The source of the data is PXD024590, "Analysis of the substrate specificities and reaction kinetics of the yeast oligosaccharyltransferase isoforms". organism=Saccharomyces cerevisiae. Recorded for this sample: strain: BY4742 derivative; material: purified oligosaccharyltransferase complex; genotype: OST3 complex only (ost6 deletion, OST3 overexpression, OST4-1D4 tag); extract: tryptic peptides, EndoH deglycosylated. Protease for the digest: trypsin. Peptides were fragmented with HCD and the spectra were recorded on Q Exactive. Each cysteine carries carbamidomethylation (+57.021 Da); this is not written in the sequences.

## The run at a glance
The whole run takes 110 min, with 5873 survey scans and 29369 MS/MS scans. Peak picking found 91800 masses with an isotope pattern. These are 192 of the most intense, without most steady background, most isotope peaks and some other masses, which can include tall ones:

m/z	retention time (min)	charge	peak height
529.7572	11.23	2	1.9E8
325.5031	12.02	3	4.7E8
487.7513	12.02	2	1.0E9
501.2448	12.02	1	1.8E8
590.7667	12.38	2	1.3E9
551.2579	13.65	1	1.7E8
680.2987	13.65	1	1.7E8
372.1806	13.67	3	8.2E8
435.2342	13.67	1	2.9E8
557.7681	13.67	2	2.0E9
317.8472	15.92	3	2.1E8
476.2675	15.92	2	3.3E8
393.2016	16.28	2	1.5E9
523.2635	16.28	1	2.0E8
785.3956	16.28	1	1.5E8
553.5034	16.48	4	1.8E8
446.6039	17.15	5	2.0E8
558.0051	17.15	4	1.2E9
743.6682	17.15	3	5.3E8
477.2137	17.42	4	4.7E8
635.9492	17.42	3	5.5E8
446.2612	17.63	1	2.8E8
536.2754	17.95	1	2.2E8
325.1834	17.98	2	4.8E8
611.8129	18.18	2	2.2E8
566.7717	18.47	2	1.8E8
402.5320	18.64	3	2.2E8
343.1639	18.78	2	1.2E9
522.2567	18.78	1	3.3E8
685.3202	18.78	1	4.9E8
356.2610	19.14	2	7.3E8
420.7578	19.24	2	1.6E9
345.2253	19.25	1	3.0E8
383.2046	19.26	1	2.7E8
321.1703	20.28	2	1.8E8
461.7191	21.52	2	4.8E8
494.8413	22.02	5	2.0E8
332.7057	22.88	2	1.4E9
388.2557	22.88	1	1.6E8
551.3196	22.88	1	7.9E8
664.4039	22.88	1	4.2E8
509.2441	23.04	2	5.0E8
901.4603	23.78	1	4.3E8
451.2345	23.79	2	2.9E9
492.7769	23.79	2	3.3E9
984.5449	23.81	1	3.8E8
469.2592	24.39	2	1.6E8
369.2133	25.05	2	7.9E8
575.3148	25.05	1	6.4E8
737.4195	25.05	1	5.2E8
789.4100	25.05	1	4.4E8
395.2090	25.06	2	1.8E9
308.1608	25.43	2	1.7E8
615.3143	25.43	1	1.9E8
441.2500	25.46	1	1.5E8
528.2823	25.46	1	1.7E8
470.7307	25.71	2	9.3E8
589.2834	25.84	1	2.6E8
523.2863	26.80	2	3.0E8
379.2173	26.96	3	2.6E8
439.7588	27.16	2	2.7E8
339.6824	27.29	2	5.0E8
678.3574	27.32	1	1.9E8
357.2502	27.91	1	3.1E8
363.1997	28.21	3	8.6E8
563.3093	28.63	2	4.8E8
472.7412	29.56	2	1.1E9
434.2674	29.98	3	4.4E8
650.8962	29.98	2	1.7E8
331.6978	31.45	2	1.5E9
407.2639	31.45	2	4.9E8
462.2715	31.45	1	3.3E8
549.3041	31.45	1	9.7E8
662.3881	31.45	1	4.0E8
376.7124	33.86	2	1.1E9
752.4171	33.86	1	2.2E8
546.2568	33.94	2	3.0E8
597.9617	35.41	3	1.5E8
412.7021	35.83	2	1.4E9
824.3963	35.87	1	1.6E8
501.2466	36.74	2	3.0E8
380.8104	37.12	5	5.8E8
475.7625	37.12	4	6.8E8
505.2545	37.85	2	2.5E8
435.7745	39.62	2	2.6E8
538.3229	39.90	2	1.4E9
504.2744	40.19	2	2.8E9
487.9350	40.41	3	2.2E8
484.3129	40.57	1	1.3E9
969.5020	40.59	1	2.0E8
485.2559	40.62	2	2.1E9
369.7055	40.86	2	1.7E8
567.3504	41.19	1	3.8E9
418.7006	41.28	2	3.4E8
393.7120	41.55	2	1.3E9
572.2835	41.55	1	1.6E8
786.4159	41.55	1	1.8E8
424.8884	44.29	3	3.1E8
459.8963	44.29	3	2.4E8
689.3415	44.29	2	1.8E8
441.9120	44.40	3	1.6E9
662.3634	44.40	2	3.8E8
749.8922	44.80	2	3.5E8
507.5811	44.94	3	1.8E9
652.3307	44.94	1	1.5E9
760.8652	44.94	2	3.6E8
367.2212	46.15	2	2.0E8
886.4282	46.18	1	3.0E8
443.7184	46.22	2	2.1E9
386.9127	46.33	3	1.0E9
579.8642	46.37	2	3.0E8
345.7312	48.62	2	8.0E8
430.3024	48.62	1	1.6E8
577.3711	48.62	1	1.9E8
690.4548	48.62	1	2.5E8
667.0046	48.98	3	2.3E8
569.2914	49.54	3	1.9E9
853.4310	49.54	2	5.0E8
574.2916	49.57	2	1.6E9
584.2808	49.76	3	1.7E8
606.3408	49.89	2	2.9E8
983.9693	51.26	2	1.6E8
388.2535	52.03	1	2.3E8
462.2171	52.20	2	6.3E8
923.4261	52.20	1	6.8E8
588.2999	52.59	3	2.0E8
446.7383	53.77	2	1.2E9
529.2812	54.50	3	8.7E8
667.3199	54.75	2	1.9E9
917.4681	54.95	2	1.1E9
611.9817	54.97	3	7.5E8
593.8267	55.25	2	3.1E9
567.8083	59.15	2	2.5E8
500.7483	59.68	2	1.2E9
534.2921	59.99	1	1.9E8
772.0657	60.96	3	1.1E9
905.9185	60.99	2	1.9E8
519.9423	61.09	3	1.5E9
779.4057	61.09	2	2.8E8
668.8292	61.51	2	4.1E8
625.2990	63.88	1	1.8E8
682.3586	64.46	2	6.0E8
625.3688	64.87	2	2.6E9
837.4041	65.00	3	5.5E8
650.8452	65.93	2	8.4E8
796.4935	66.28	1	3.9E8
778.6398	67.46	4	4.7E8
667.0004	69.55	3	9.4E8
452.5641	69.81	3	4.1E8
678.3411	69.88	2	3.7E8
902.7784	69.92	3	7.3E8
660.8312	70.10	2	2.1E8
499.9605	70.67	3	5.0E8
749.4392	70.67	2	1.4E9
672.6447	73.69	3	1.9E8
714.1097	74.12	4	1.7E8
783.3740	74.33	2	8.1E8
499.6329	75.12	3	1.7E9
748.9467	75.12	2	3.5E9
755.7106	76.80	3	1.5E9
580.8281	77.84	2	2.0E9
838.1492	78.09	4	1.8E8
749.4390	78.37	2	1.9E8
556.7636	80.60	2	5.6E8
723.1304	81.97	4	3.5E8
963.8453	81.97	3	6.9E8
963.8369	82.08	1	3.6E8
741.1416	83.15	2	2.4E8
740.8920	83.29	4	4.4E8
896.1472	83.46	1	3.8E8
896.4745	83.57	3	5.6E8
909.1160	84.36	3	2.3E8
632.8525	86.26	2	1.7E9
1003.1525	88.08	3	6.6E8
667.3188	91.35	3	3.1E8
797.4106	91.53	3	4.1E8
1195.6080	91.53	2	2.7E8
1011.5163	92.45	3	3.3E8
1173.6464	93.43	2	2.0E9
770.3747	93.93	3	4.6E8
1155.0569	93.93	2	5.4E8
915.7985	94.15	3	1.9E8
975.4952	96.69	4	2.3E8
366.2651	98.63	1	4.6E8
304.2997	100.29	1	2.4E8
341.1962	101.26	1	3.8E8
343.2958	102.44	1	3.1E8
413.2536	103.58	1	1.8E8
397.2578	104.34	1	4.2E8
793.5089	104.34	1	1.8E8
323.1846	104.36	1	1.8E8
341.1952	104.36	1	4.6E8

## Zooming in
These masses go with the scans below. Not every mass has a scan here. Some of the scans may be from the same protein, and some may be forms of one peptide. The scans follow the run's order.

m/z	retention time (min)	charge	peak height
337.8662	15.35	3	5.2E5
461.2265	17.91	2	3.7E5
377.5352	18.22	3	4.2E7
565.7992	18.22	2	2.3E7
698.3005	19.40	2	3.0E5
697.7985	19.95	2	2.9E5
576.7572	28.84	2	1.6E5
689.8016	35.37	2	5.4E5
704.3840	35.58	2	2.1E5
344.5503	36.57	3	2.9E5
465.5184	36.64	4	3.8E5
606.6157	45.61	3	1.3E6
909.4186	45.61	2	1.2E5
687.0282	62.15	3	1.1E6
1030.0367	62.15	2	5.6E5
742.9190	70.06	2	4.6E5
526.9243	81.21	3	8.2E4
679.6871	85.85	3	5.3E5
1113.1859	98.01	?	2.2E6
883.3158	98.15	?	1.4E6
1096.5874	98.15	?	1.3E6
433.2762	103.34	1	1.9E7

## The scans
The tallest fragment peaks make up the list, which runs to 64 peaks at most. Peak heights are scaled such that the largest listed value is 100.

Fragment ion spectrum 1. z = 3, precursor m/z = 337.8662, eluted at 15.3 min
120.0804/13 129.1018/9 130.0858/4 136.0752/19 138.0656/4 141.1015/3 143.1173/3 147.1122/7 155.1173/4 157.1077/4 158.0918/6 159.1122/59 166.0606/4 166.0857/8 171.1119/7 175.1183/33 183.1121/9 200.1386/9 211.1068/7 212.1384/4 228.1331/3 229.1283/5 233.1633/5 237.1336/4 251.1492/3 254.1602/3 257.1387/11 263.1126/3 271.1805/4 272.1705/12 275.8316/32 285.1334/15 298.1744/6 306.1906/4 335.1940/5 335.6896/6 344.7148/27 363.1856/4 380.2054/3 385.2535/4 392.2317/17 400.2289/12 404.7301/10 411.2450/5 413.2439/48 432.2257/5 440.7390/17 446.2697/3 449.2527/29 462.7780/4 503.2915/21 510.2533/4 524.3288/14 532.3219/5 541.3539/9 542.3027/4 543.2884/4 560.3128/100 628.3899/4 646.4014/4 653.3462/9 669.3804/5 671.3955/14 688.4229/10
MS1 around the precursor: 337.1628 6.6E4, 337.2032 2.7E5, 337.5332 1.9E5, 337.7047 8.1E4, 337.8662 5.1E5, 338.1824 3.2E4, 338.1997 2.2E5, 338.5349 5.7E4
Peak annotations:
175.1183 y1 +R
400.2289 y3 +PQ
335.6896 y5++ +NR
392.2317 y6++ +L
449.2527 y7++ +N
228.1331 b2 +LN
157.1077 y1-H2O
158.0918 y1-NH3
653.3462 y5-NH3
440.7390 y7-NH3++
211.1068 b2-NH3
200.1386 a2
Peptide: LNLNRPQR isolated at M+1, fairly high, 90%
Protein: Vacuolar membrane protein YNL058C (YNL058C, P53947) (or a close relative)

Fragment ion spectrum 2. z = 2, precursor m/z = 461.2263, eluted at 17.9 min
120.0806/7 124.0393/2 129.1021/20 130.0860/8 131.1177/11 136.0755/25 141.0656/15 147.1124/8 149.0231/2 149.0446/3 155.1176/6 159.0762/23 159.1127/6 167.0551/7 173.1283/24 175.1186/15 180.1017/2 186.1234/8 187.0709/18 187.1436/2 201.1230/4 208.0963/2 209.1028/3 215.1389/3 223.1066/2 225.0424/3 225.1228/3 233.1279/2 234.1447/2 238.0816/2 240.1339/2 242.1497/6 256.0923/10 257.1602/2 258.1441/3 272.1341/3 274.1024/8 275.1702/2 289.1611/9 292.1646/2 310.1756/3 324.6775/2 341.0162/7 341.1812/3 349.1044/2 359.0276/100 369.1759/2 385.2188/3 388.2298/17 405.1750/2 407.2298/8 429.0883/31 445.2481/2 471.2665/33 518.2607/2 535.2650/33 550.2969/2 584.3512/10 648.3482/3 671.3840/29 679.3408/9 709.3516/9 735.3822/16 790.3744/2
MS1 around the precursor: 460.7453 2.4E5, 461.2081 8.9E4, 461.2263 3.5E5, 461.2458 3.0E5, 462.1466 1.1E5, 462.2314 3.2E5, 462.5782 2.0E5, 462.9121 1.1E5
Peak annotations:
175.1186 y1 +R
289.1611 y2 +N
388.2298 y3 +V
535.2650 y4 +M[Oxidation]
648.3482 y5 +I
324.6775 y5++
735.3822 y6 +S
187.0709 b2 +GE
274.1024 b3 +S
272.1341 y2-NH3
471.2665 y4-CH4SO
584.3512 y5-CH4SO
671.3840 y6-CH4SO
256.0923 b3-H2O
369.1759 b4-H2O
159.0762 a2
Peptide: GESIM[Oxidation]VNR, high, 99%
Protein: Phosphatidylinositol N-acetylglucosaminyltransferase subunit GPI1 (GPI1, P53306)

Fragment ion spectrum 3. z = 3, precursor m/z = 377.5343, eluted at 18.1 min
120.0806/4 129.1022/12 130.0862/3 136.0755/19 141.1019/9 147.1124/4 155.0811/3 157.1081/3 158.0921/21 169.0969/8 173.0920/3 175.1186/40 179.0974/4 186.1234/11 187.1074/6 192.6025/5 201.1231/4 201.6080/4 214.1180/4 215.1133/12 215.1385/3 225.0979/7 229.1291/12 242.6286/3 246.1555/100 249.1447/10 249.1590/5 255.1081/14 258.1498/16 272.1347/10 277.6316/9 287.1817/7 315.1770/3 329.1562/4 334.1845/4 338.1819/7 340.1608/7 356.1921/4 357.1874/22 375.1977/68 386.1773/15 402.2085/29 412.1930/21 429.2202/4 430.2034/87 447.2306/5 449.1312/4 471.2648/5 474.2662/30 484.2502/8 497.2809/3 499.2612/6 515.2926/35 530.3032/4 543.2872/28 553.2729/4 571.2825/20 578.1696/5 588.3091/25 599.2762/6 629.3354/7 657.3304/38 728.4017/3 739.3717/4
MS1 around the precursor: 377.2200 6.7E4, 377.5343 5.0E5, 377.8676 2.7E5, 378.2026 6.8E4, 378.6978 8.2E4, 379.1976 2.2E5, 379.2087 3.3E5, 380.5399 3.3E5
Peak annotations:
175.1186 y1 +R
246.1555 y2 +A
375.1977 y3 +E
474.2662 y4 +V
588.3091 y5 +N
272.1347 b2 +DR
329.1562 b3 +G
430.2034 b4 +T
543.2872 b5 +I
657.3304 b6 +N
157.1081 y1-H2O
158.0921 y1-NH3
229.1291 y2-NH3
357.1874 y3-H2O
179.0974 y3-H2O++
571.2825 y5-NH3
255.1081 b2-NH3
412.1930 b4-H2O
739.3717 b7-NH3
402.2085 a4
515.2926 a5
629.3354 a6
186.1234 int(NV-CO)
214.1180 int(NV)
215.1385 int(TI)
315.1770 int(RGT)
Peptide: DRGTINVEAR, high, 99%
Protein: Phosphatidylethanolamine N-methyltransferase (CHO2, P05374)

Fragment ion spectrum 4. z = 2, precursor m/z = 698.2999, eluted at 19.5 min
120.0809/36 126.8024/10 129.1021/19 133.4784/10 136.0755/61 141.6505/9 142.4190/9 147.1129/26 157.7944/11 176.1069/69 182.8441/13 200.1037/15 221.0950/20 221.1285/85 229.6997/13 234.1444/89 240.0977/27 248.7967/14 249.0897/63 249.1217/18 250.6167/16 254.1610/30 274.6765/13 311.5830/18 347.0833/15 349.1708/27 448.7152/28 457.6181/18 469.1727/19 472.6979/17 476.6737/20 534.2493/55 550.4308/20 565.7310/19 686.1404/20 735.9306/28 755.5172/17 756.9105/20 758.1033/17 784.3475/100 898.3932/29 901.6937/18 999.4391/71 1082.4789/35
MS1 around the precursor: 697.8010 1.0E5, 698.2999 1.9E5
Peak annotations:
147.1129 y1 +K
234.1444 y2 +S
349.1708 y3 +D
534.2493 y5 +AN
784.3475 y7 +SY
898.3932 y8 +N
999.4391 y9 +T
249.1217 b2 +FT
129.1021 y1-H2O
1082.4789 y10-CH4SO
221.1285 a2
221.0950 int(TM[Oxidation]-CO)
249.0897 int(TM[Oxidation])
120.0809 Imm-F
136.0755 Imm-Y
Peptide: FTM[Oxidation]TNSYANDSK isolated at M+1, high, 99%
Protein: Vacuolar membrane protein YNL058C (YNL058C, P53947) (or a close relative)

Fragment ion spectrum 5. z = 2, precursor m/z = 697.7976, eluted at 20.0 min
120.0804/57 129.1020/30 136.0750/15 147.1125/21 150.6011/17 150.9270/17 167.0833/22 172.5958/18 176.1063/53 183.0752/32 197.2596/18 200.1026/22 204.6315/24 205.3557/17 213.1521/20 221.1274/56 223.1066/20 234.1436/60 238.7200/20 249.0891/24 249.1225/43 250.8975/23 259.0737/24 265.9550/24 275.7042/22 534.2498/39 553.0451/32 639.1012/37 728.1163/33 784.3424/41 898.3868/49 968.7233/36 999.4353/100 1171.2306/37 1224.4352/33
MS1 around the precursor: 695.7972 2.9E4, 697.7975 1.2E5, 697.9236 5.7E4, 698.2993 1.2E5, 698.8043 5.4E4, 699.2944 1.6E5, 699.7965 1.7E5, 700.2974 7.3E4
Peak annotations:
147.1125 y1 +K
234.1436 y2 +S
534.2498 y5 +AND
784.3424 y7 +SY
898.3868 y8 +N
999.4353 y9 +T
249.1225 b2 +FT
129.1020 y1-H2O
221.1274 a2
249.0891 int(TM[Oxidation])
120.0804 Imm-F
136.0750 Imm-Y
Peptide: FTM[Oxidation]TNSYANDSK, high, 99%
Protein: Vacuolar membrane protein YNL058C (YNL058C, P53947) (or a close relative)

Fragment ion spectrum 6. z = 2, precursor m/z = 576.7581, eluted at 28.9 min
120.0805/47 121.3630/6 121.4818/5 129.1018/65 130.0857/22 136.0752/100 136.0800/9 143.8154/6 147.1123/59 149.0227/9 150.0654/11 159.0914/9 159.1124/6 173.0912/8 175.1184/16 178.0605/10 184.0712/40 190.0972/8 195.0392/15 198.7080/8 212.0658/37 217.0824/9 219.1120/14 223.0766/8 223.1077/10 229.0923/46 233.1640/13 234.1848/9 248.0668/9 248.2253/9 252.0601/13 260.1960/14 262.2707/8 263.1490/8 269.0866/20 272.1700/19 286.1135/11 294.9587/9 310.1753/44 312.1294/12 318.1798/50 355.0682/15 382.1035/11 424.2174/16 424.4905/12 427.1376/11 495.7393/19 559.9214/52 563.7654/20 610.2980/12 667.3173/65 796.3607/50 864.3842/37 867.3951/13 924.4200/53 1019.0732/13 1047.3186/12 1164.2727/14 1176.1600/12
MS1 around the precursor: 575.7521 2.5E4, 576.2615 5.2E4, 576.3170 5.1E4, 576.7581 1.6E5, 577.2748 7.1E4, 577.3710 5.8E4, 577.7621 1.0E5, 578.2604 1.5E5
Peak annotations:
147.1123 y1 +K
310.1753 y2 +Y
424.2174 y3 +N
610.2980 y4 +W
667.3173 y5 +G
796.3607 y6 +E
867.3951 y7 +A
924.4200 y8 +G
229.0923 b2 +NN
286.1135 b3 +G
129.1018 y1-H2O
130.0857 y1-NH3
212.0658 b2-NH3
269.0866 b3-NH3
136.0752 Imm-Y
159.0914 Imm-W
Peptide: NNGAEGWNYK, high, 99%
Protein: Phosphatidylinositol N-acetylglucosaminyltransferase subunit GPI1 (GPI1, P53306)

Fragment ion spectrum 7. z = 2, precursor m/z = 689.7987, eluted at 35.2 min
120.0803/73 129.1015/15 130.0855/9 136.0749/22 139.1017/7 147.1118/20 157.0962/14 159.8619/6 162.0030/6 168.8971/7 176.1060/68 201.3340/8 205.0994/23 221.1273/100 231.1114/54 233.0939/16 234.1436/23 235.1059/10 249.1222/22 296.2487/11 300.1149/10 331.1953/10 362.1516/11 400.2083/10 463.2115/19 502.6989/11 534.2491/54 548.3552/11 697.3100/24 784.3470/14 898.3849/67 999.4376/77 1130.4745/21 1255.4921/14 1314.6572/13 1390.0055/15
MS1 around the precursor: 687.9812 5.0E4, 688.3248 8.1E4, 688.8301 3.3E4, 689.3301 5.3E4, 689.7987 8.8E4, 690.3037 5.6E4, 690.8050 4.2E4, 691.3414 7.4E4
Relative to scan 5, this peptide measures about 16.00 Da lighter. The peaks in common include that scan's b2, y1, y2, y5, y7, y8 and y9.
Peak annotations:
147.1118 y1 +K
234.1436 y2 +S
463.2115 y4 +ND
534.2491 y5 +A
697.3100 y6 +Y
784.3470 y7 +S
898.3849 y8 +N
999.4376 y9 +T
1130.4745 y10 +M
249.1222 b2 +FT
129.1015 y1-H2O
130.0855 y1-NH3
231.1114 b2-H2O
362.1516 b3-H2O
221.1273 a2
205.0994 int(TM-CO)
233.0939 int(TM)
235.1059 int(YA)
120.0803 Imm-F
136.0749 Imm-Y
Peptide: FTMTNSYANDSK, high, 99%
Protein: Vacuolar membrane protein YNL058C (YNL058C, P53947) (or a close relative)

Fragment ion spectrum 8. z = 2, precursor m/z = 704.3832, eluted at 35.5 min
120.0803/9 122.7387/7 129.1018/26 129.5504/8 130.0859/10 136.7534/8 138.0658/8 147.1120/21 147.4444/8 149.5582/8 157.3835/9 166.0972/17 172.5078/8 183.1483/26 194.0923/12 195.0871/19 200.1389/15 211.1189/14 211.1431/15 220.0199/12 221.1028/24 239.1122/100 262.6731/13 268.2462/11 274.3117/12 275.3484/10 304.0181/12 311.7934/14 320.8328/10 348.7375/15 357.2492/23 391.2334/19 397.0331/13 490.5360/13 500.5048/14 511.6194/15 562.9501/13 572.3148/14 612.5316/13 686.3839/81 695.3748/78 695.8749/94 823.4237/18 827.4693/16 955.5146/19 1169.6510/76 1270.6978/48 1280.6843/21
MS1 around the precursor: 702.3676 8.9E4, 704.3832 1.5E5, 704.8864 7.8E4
Peak annotations:
147.1120 y1 +K
357.2492 y3 +PI
955.5146 y8
1169.6510 y10 +TL
1270.6978 y11 +T
239.1122 b2 +HT
695.3748 b6
823.4237 b7 +Q
129.1018 y1-H2O
130.0859 y1-NH3
221.1028 b2-H2O
211.1189 a2
695.8749 p-NH3++
183.1483 int(PI-CO)
211.1431 int(PI)
Peptide: HTTLELQNNPIK, high, 99%
Protein: Phosphatidylinositol N-acetylglucosaminyltransferase subunit GPI1 (GPI1, P53306)

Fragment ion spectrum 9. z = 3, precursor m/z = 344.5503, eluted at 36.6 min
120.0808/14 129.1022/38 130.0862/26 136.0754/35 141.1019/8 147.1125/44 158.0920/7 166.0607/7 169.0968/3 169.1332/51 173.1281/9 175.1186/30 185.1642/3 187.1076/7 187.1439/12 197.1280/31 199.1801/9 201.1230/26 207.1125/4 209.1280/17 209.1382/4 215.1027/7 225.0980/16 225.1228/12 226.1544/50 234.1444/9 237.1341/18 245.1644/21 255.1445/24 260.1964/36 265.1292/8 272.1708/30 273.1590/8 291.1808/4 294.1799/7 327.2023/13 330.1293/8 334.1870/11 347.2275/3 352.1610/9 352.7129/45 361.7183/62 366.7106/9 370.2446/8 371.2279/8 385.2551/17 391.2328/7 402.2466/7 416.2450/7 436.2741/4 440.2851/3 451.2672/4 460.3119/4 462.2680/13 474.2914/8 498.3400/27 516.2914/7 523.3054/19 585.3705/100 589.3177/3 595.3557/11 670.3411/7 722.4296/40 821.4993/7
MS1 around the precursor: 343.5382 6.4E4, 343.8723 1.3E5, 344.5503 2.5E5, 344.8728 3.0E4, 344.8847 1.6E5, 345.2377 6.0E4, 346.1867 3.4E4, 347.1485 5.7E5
Peak annotations:
175.1186 y1 +R
272.1708 y2 +P
385.2551 y3 +I
498.3400 y4 +I
585.3705 y5 +S
722.4296 y6 +H
361.7183 y6++
821.4993 y7 +V
158.0920 y1-NH3
255.1445 y2-NH3
352.7129 y6-H2O++
402.2466 y7-H2O++
451.2672 y8-NH3++
516.2914 b5-H2O
334.1870 int(PVH)
Peptide: IPVHSIIPR, high, 99%
Protein: Ubiquitin carboxyl-terminal hydrolase 3 (UBP3, Q01477)

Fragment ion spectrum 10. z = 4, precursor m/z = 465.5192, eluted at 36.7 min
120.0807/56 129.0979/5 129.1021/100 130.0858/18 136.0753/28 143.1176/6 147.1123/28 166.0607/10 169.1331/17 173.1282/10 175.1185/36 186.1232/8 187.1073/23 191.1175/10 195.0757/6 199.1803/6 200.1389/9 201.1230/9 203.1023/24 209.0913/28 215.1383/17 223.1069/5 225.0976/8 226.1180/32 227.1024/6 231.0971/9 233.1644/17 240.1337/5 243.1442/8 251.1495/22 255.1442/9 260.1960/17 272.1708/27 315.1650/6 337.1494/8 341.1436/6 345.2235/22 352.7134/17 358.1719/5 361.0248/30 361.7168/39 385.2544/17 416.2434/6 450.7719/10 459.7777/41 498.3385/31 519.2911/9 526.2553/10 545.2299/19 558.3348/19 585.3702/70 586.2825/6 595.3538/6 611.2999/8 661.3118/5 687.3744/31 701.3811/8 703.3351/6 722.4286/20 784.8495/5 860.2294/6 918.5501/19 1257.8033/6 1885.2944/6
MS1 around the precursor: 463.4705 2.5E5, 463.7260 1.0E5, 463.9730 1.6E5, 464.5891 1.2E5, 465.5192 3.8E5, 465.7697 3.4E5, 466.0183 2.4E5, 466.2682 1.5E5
Against scan 9, the neutral mass is about 827.42 Da heavier. The peaks in common include that scan's y1, y2, y3, y4, y5, y6 and y6++.
Peak annotations:
175.1185 y1 +R
272.1708 y2 +P
385.2544 y3 +I
498.3385 y4 +I
585.3702 y5 +S
722.4286 y6 +H
361.7168 y6++
918.5501 y8 +PV
459.7777 y8++
243.1442 b2 +NK
358.1719 b3 +D
586.2825 b5 +VE
255.1442 y2-NH3
352.7134 y6-H2O++
450.7719 y8-H2O++
226.1180 b2-NH3
341.1436 b3-NH3
Peptide: NKDVENKIPVHSIIPR, high, 98%
Protein: Ubiquitin carboxyl-terminal hydrolase 3 (UBP3, Q01477)

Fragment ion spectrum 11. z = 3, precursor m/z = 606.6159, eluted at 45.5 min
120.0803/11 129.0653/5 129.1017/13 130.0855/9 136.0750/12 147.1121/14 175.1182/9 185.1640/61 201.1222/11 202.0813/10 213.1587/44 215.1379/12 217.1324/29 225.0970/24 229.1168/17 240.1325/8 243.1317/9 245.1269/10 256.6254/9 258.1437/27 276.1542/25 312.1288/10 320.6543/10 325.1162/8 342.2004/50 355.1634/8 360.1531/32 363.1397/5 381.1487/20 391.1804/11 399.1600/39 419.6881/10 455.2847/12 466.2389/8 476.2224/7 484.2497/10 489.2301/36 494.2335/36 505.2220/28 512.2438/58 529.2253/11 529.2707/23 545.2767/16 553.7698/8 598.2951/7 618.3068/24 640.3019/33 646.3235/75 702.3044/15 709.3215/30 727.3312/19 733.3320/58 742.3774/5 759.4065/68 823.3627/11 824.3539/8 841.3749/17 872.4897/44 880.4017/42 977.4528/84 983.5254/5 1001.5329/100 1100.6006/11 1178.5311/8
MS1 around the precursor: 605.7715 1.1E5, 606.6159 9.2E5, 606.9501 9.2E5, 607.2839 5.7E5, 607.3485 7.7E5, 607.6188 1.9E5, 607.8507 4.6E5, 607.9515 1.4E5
Peak annotations:
147.1121 y1 +K
276.1542 y2 +E
391.1804 y3 +D
505.2220 y4 +N
618.3068 y5 +I
733.3320 y6 +D
880.4017 y7 +F
977.4528 y8 +P
489.2301 y8++
1178.5311 y10 +SN
225.0970 b2 +HS
312.1288 b3 +S
399.1600 b4 +S
512.2438 b5 +L
256.6254 b5++
640.3019 b6 +Q
320.6543 b6++
727.3312 b7 +S
841.3749 b8 +N
129.1017 y1-H2O
130.0855 y1-NH3
258.1437 y2-H2O
381.1487 b4-H2O
494.2335 b5-H2O
709.3215 b7-H2O
355.1634 b7-H2O++
823.3627 b8-H2O
824.3539 b8-NH3
484.2497 a5
201.1222 int(SL)
202.0813 int(SN)
217.1324 int(PF-CO)
229.1168 int(DI)
245.1269 int(PF)
360.1531 int(PFD)
702.3044 int(PFDIND)
120.0803 Imm-F
Peptide: HSSSLQSNPFDINDEK, high, 99%
Protein: Vacuolar membrane protein YNL058C (YNL058C, P53947) (or a close relative)

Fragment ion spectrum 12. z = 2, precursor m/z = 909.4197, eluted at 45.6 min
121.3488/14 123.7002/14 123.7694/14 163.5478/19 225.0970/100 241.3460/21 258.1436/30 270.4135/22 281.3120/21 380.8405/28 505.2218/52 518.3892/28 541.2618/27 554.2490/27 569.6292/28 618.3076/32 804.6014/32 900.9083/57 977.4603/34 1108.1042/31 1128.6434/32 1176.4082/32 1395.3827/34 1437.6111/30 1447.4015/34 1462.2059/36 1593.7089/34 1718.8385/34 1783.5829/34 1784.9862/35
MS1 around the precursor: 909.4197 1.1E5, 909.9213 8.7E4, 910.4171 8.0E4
Same neutral mass as scan 11, in a different charge state and at about the same time. Recurring here: scan 11's b2, y4, y5 and y8.
Peak annotations:
505.2218 y4
618.3076 y5 +I
977.4603 y8 +PFD
1593.7089 y14
225.0970 b2 +HS
258.1436 y2-H2O
900.9083 p-NH3++
Peptide: HSSSLQSNPFDINDEK, fairly high, 90%
Protein: Vacuolar membrane protein YNL058C (YNL058C, P53947) (or a close relative)

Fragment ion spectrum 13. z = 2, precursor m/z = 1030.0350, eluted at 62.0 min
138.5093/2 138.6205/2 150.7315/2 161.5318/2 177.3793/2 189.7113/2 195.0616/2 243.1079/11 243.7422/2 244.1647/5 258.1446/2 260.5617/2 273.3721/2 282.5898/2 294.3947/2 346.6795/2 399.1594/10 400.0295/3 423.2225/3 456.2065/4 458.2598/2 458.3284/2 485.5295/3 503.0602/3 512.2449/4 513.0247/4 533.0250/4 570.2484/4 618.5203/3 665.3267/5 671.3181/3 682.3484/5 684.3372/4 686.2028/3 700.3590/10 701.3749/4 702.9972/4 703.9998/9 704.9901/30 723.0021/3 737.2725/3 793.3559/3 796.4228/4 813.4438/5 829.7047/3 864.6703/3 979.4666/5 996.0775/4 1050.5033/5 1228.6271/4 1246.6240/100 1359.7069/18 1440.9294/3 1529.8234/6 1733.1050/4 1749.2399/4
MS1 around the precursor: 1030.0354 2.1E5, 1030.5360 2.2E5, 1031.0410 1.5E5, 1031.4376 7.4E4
Peak annotations:
244.1647 y2 +PK
979.4666 y10
1050.5033 y11 +A
1246.6240 y13 +PV
1359.7069 y14 +I
1529.8234 y16 +GL
243.1079 b2 +NQ
700.3590 b7
813.4438 b8 +I
399.1594 b4-H2O
512.2449 b5-H2O
570.2484 b6-NH3
682.3484 b7-H2O
796.4228 b8-NH3
258.1446 int(SLG)
Peptide: NQSSLGLIPVASATSNTSSPK, fairly high, 90%
Protein: Vacuolar membrane protein YNL058C (YNL058C, P53947) (or a close relative)

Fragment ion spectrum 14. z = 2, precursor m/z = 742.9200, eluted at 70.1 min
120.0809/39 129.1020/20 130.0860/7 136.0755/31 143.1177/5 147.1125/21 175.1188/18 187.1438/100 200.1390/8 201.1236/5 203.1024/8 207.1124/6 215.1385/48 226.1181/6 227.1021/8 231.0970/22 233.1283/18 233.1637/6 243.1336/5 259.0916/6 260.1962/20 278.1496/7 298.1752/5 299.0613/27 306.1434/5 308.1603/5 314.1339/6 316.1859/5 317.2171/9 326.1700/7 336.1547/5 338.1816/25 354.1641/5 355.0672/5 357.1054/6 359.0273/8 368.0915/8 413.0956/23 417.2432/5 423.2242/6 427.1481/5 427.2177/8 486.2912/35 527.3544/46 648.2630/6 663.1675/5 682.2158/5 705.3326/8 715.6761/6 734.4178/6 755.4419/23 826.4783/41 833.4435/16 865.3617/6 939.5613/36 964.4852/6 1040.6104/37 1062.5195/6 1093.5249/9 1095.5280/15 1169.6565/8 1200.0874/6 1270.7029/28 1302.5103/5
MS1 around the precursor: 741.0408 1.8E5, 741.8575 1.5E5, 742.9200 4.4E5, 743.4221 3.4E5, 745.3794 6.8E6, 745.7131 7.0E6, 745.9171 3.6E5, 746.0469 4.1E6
Peak annotations:
147.1125 y1 +K
260.1962 y2 +I
317.2171 y3 +G
527.3544 y5 +PL
755.4419 y7 +NN
826.4783 y8 +A
939.5613 y9 +L
1040.6104 y10 +T
1169.6565 y11 +E
1270.7029 y12 +T
215.1385 b2 +TI
316.1859 b3 +T
129.1020 y1-H2O
130.0860 y1-NH3
298.1752 b3-H2O
427.2177 b4-H2O
187.1438 a2
203.1024 int(TE-CO)
231.0970 int(TE)
Peptide: TITETLANNPLGIK, high, 99%
Protein: Phosphatidylinositol N-acetylglucosaminyltransferase subunit GPI1 (GPI1, P53306)

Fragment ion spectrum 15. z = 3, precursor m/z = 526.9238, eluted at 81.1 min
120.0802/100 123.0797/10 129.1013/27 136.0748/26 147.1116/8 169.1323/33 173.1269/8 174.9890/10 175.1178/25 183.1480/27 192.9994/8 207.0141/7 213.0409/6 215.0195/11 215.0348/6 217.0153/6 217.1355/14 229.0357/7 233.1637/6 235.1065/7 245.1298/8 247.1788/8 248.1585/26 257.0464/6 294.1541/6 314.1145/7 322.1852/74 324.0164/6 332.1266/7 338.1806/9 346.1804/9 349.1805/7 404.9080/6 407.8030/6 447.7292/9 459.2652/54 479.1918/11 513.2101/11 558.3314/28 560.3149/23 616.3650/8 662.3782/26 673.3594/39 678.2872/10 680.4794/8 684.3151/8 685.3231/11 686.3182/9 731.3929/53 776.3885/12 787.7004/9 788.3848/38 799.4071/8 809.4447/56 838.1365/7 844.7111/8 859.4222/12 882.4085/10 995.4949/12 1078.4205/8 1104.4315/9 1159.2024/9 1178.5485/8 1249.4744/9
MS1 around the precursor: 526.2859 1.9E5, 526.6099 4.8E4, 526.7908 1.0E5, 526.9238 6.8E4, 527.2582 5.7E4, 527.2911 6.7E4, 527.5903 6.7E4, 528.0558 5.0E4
Peak annotations:
175.1178 y1 +R
346.1804 y3 +NG
459.2652 y4 +L
558.3314 y5 +V
673.3594 y6 +D
788.3848 y7 +D
678.2872 b6
1178.5485 y10-NH3
513.2101 b5-H2O
314.1145 int(PSM[Oxidation]-H2O)
332.1266 int(PSM[Oxidation])
479.1918 int(PSM[Oxidation]F)
120.0802 Imm-F
Peptide: QAPSM[Oxidation]FLDDVLNGR, high, 99%
Protein: Vacuolar membrane protein YNL058C (YNL058C, P53947) (or a close relative)

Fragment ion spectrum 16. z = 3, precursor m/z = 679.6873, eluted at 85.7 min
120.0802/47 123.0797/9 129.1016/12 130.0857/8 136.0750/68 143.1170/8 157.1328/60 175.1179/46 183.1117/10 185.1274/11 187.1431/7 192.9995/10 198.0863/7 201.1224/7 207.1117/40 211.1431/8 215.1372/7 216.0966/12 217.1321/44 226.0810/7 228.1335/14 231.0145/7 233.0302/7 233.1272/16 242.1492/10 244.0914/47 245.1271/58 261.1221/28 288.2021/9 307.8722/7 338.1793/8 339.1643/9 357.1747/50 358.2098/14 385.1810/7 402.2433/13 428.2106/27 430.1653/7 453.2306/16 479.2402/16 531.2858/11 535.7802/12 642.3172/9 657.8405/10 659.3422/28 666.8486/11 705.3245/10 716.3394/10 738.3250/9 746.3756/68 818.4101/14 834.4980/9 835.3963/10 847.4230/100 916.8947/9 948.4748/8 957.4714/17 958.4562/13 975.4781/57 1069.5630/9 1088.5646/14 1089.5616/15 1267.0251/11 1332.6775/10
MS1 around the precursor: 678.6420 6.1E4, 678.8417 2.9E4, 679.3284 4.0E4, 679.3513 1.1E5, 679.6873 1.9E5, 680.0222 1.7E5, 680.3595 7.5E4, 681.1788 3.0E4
Peak annotations:
175.1179 y1 +R
288.2021 y2 +L
402.2433 y3 +N
531.2858 y4 +E
659.3422 y5 +Q
746.3756 y6 +S
847.4230 y7 +T
975.4781 y8 +Q
1088.5646 y9 +I
1332.6775 y11 +PF
666.8486 y11++
185.1274 b2 +AL
428.2106 b4 +NE
948.4748 b8
642.3172 y5-NH3
957.4714 y8-H2O
958.4562 y8-NH3
479.2402 y8-H2O++
535.7802 y9-H2O++
657.8405 y11-H2O++
157.1328 a2
198.0863 int(SQ-H2O)
216.0966 int(SQ)
217.1321 int(PF-CO)
226.0810 int(NE-H2O)
228.1335 int(LN)
233.1272 int(YP-CO)
242.1492 int(IQ)
244.0914 int(NE)
245.1271 int(PF)
261.1221 int(YP)
339.1643 int(LNE-H2O)
357.1747 int(LNE)
358.2098 int(PFI)
120.0802 Imm-F
136.0750 Imm-Y
1089.5616 y9 isotope
Peptide: ALNELYPFIQTSQENLR isolated at M+1, high, 99%
Protein: Phosphatidylinositol N-acetylglucosaminyltransferase subunit GPI1 (GPI1, P53306)

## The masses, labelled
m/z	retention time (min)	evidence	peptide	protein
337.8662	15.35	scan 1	LNLNRPQR isolated at M+1	YNL058C (or a close relative)
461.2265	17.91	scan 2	GESIM[Oxidation]VNR	GPI1
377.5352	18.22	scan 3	DRGTINVEAR	CHO2
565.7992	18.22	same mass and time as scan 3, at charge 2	DRGTINVEAR	CHO2
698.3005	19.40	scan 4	FTM[Oxidation]TNSYANDSK isolated at M+1	YNL058C (or a close relative)
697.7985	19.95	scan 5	FTM[Oxidation]TNSYANDSK	YNL058C (or a close relative)
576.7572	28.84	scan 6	NNGAEGWNYK	GPI1
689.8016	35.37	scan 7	FTMTNSYANDSK	YNL058C (or a close relative)
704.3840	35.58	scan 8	HTTLELQNNPIK	GPI1
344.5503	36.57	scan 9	IPVHSIIPR	UBP3
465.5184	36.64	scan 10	NKDVENKIPVHSIIPR	UBP3
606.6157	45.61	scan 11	HSSSLQSNPFDINDEK	YNL058C (or a close relative)
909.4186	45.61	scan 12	HSSSLQSNPFDINDEK	YNL058C (or a close relative)
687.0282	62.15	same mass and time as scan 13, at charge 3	NQSSLGLIPVASATSNTSSPK	YNL058C (or a close relative)
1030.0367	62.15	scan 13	NQSSLGLIPVASATSNTSSPK	YNL058C (or a close relative)
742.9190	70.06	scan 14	TITETLANNPLGIK	GPI1
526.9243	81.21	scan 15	QAPSM[Oxidation]FLDDVLNGR	YNL058C (or a close relative)
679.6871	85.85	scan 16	ALNELYPFIQTSQENLR isolated at M+1	GPI1
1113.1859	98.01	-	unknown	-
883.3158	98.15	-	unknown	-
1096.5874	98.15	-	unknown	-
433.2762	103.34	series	likely an ethoxylated polymer, one of a series 44.026 Da apart in neutral mass	-

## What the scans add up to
- Scans 1, 4, 5, 7, 11, 12, 13 and 15: 5 peptides of Vacuolar membrane protein YNL058C (YNL058C, P53947). These scans cover residues 122-133, 142-157, 246-253, 274-294 and 300-313 of its 316 residues. Each could also come from a close relative.
- Scans 2, 6, 8, 14 and 16: 5 peptides of Phosphatidylinositol N-acetylglucosaminyltransferase subunit GPI1 (GPI1, P53306). These scans cover residues 61-70, 148-164, 324-337, 531-542 and 573-580 of its 609 residues.
- Scans 9 and 10: 2 peptides of Ubiquitin carboxyl-terminal hydrolase 3 (UBP3, Q01477). These scans cover residues 445-460 of its 912 residues.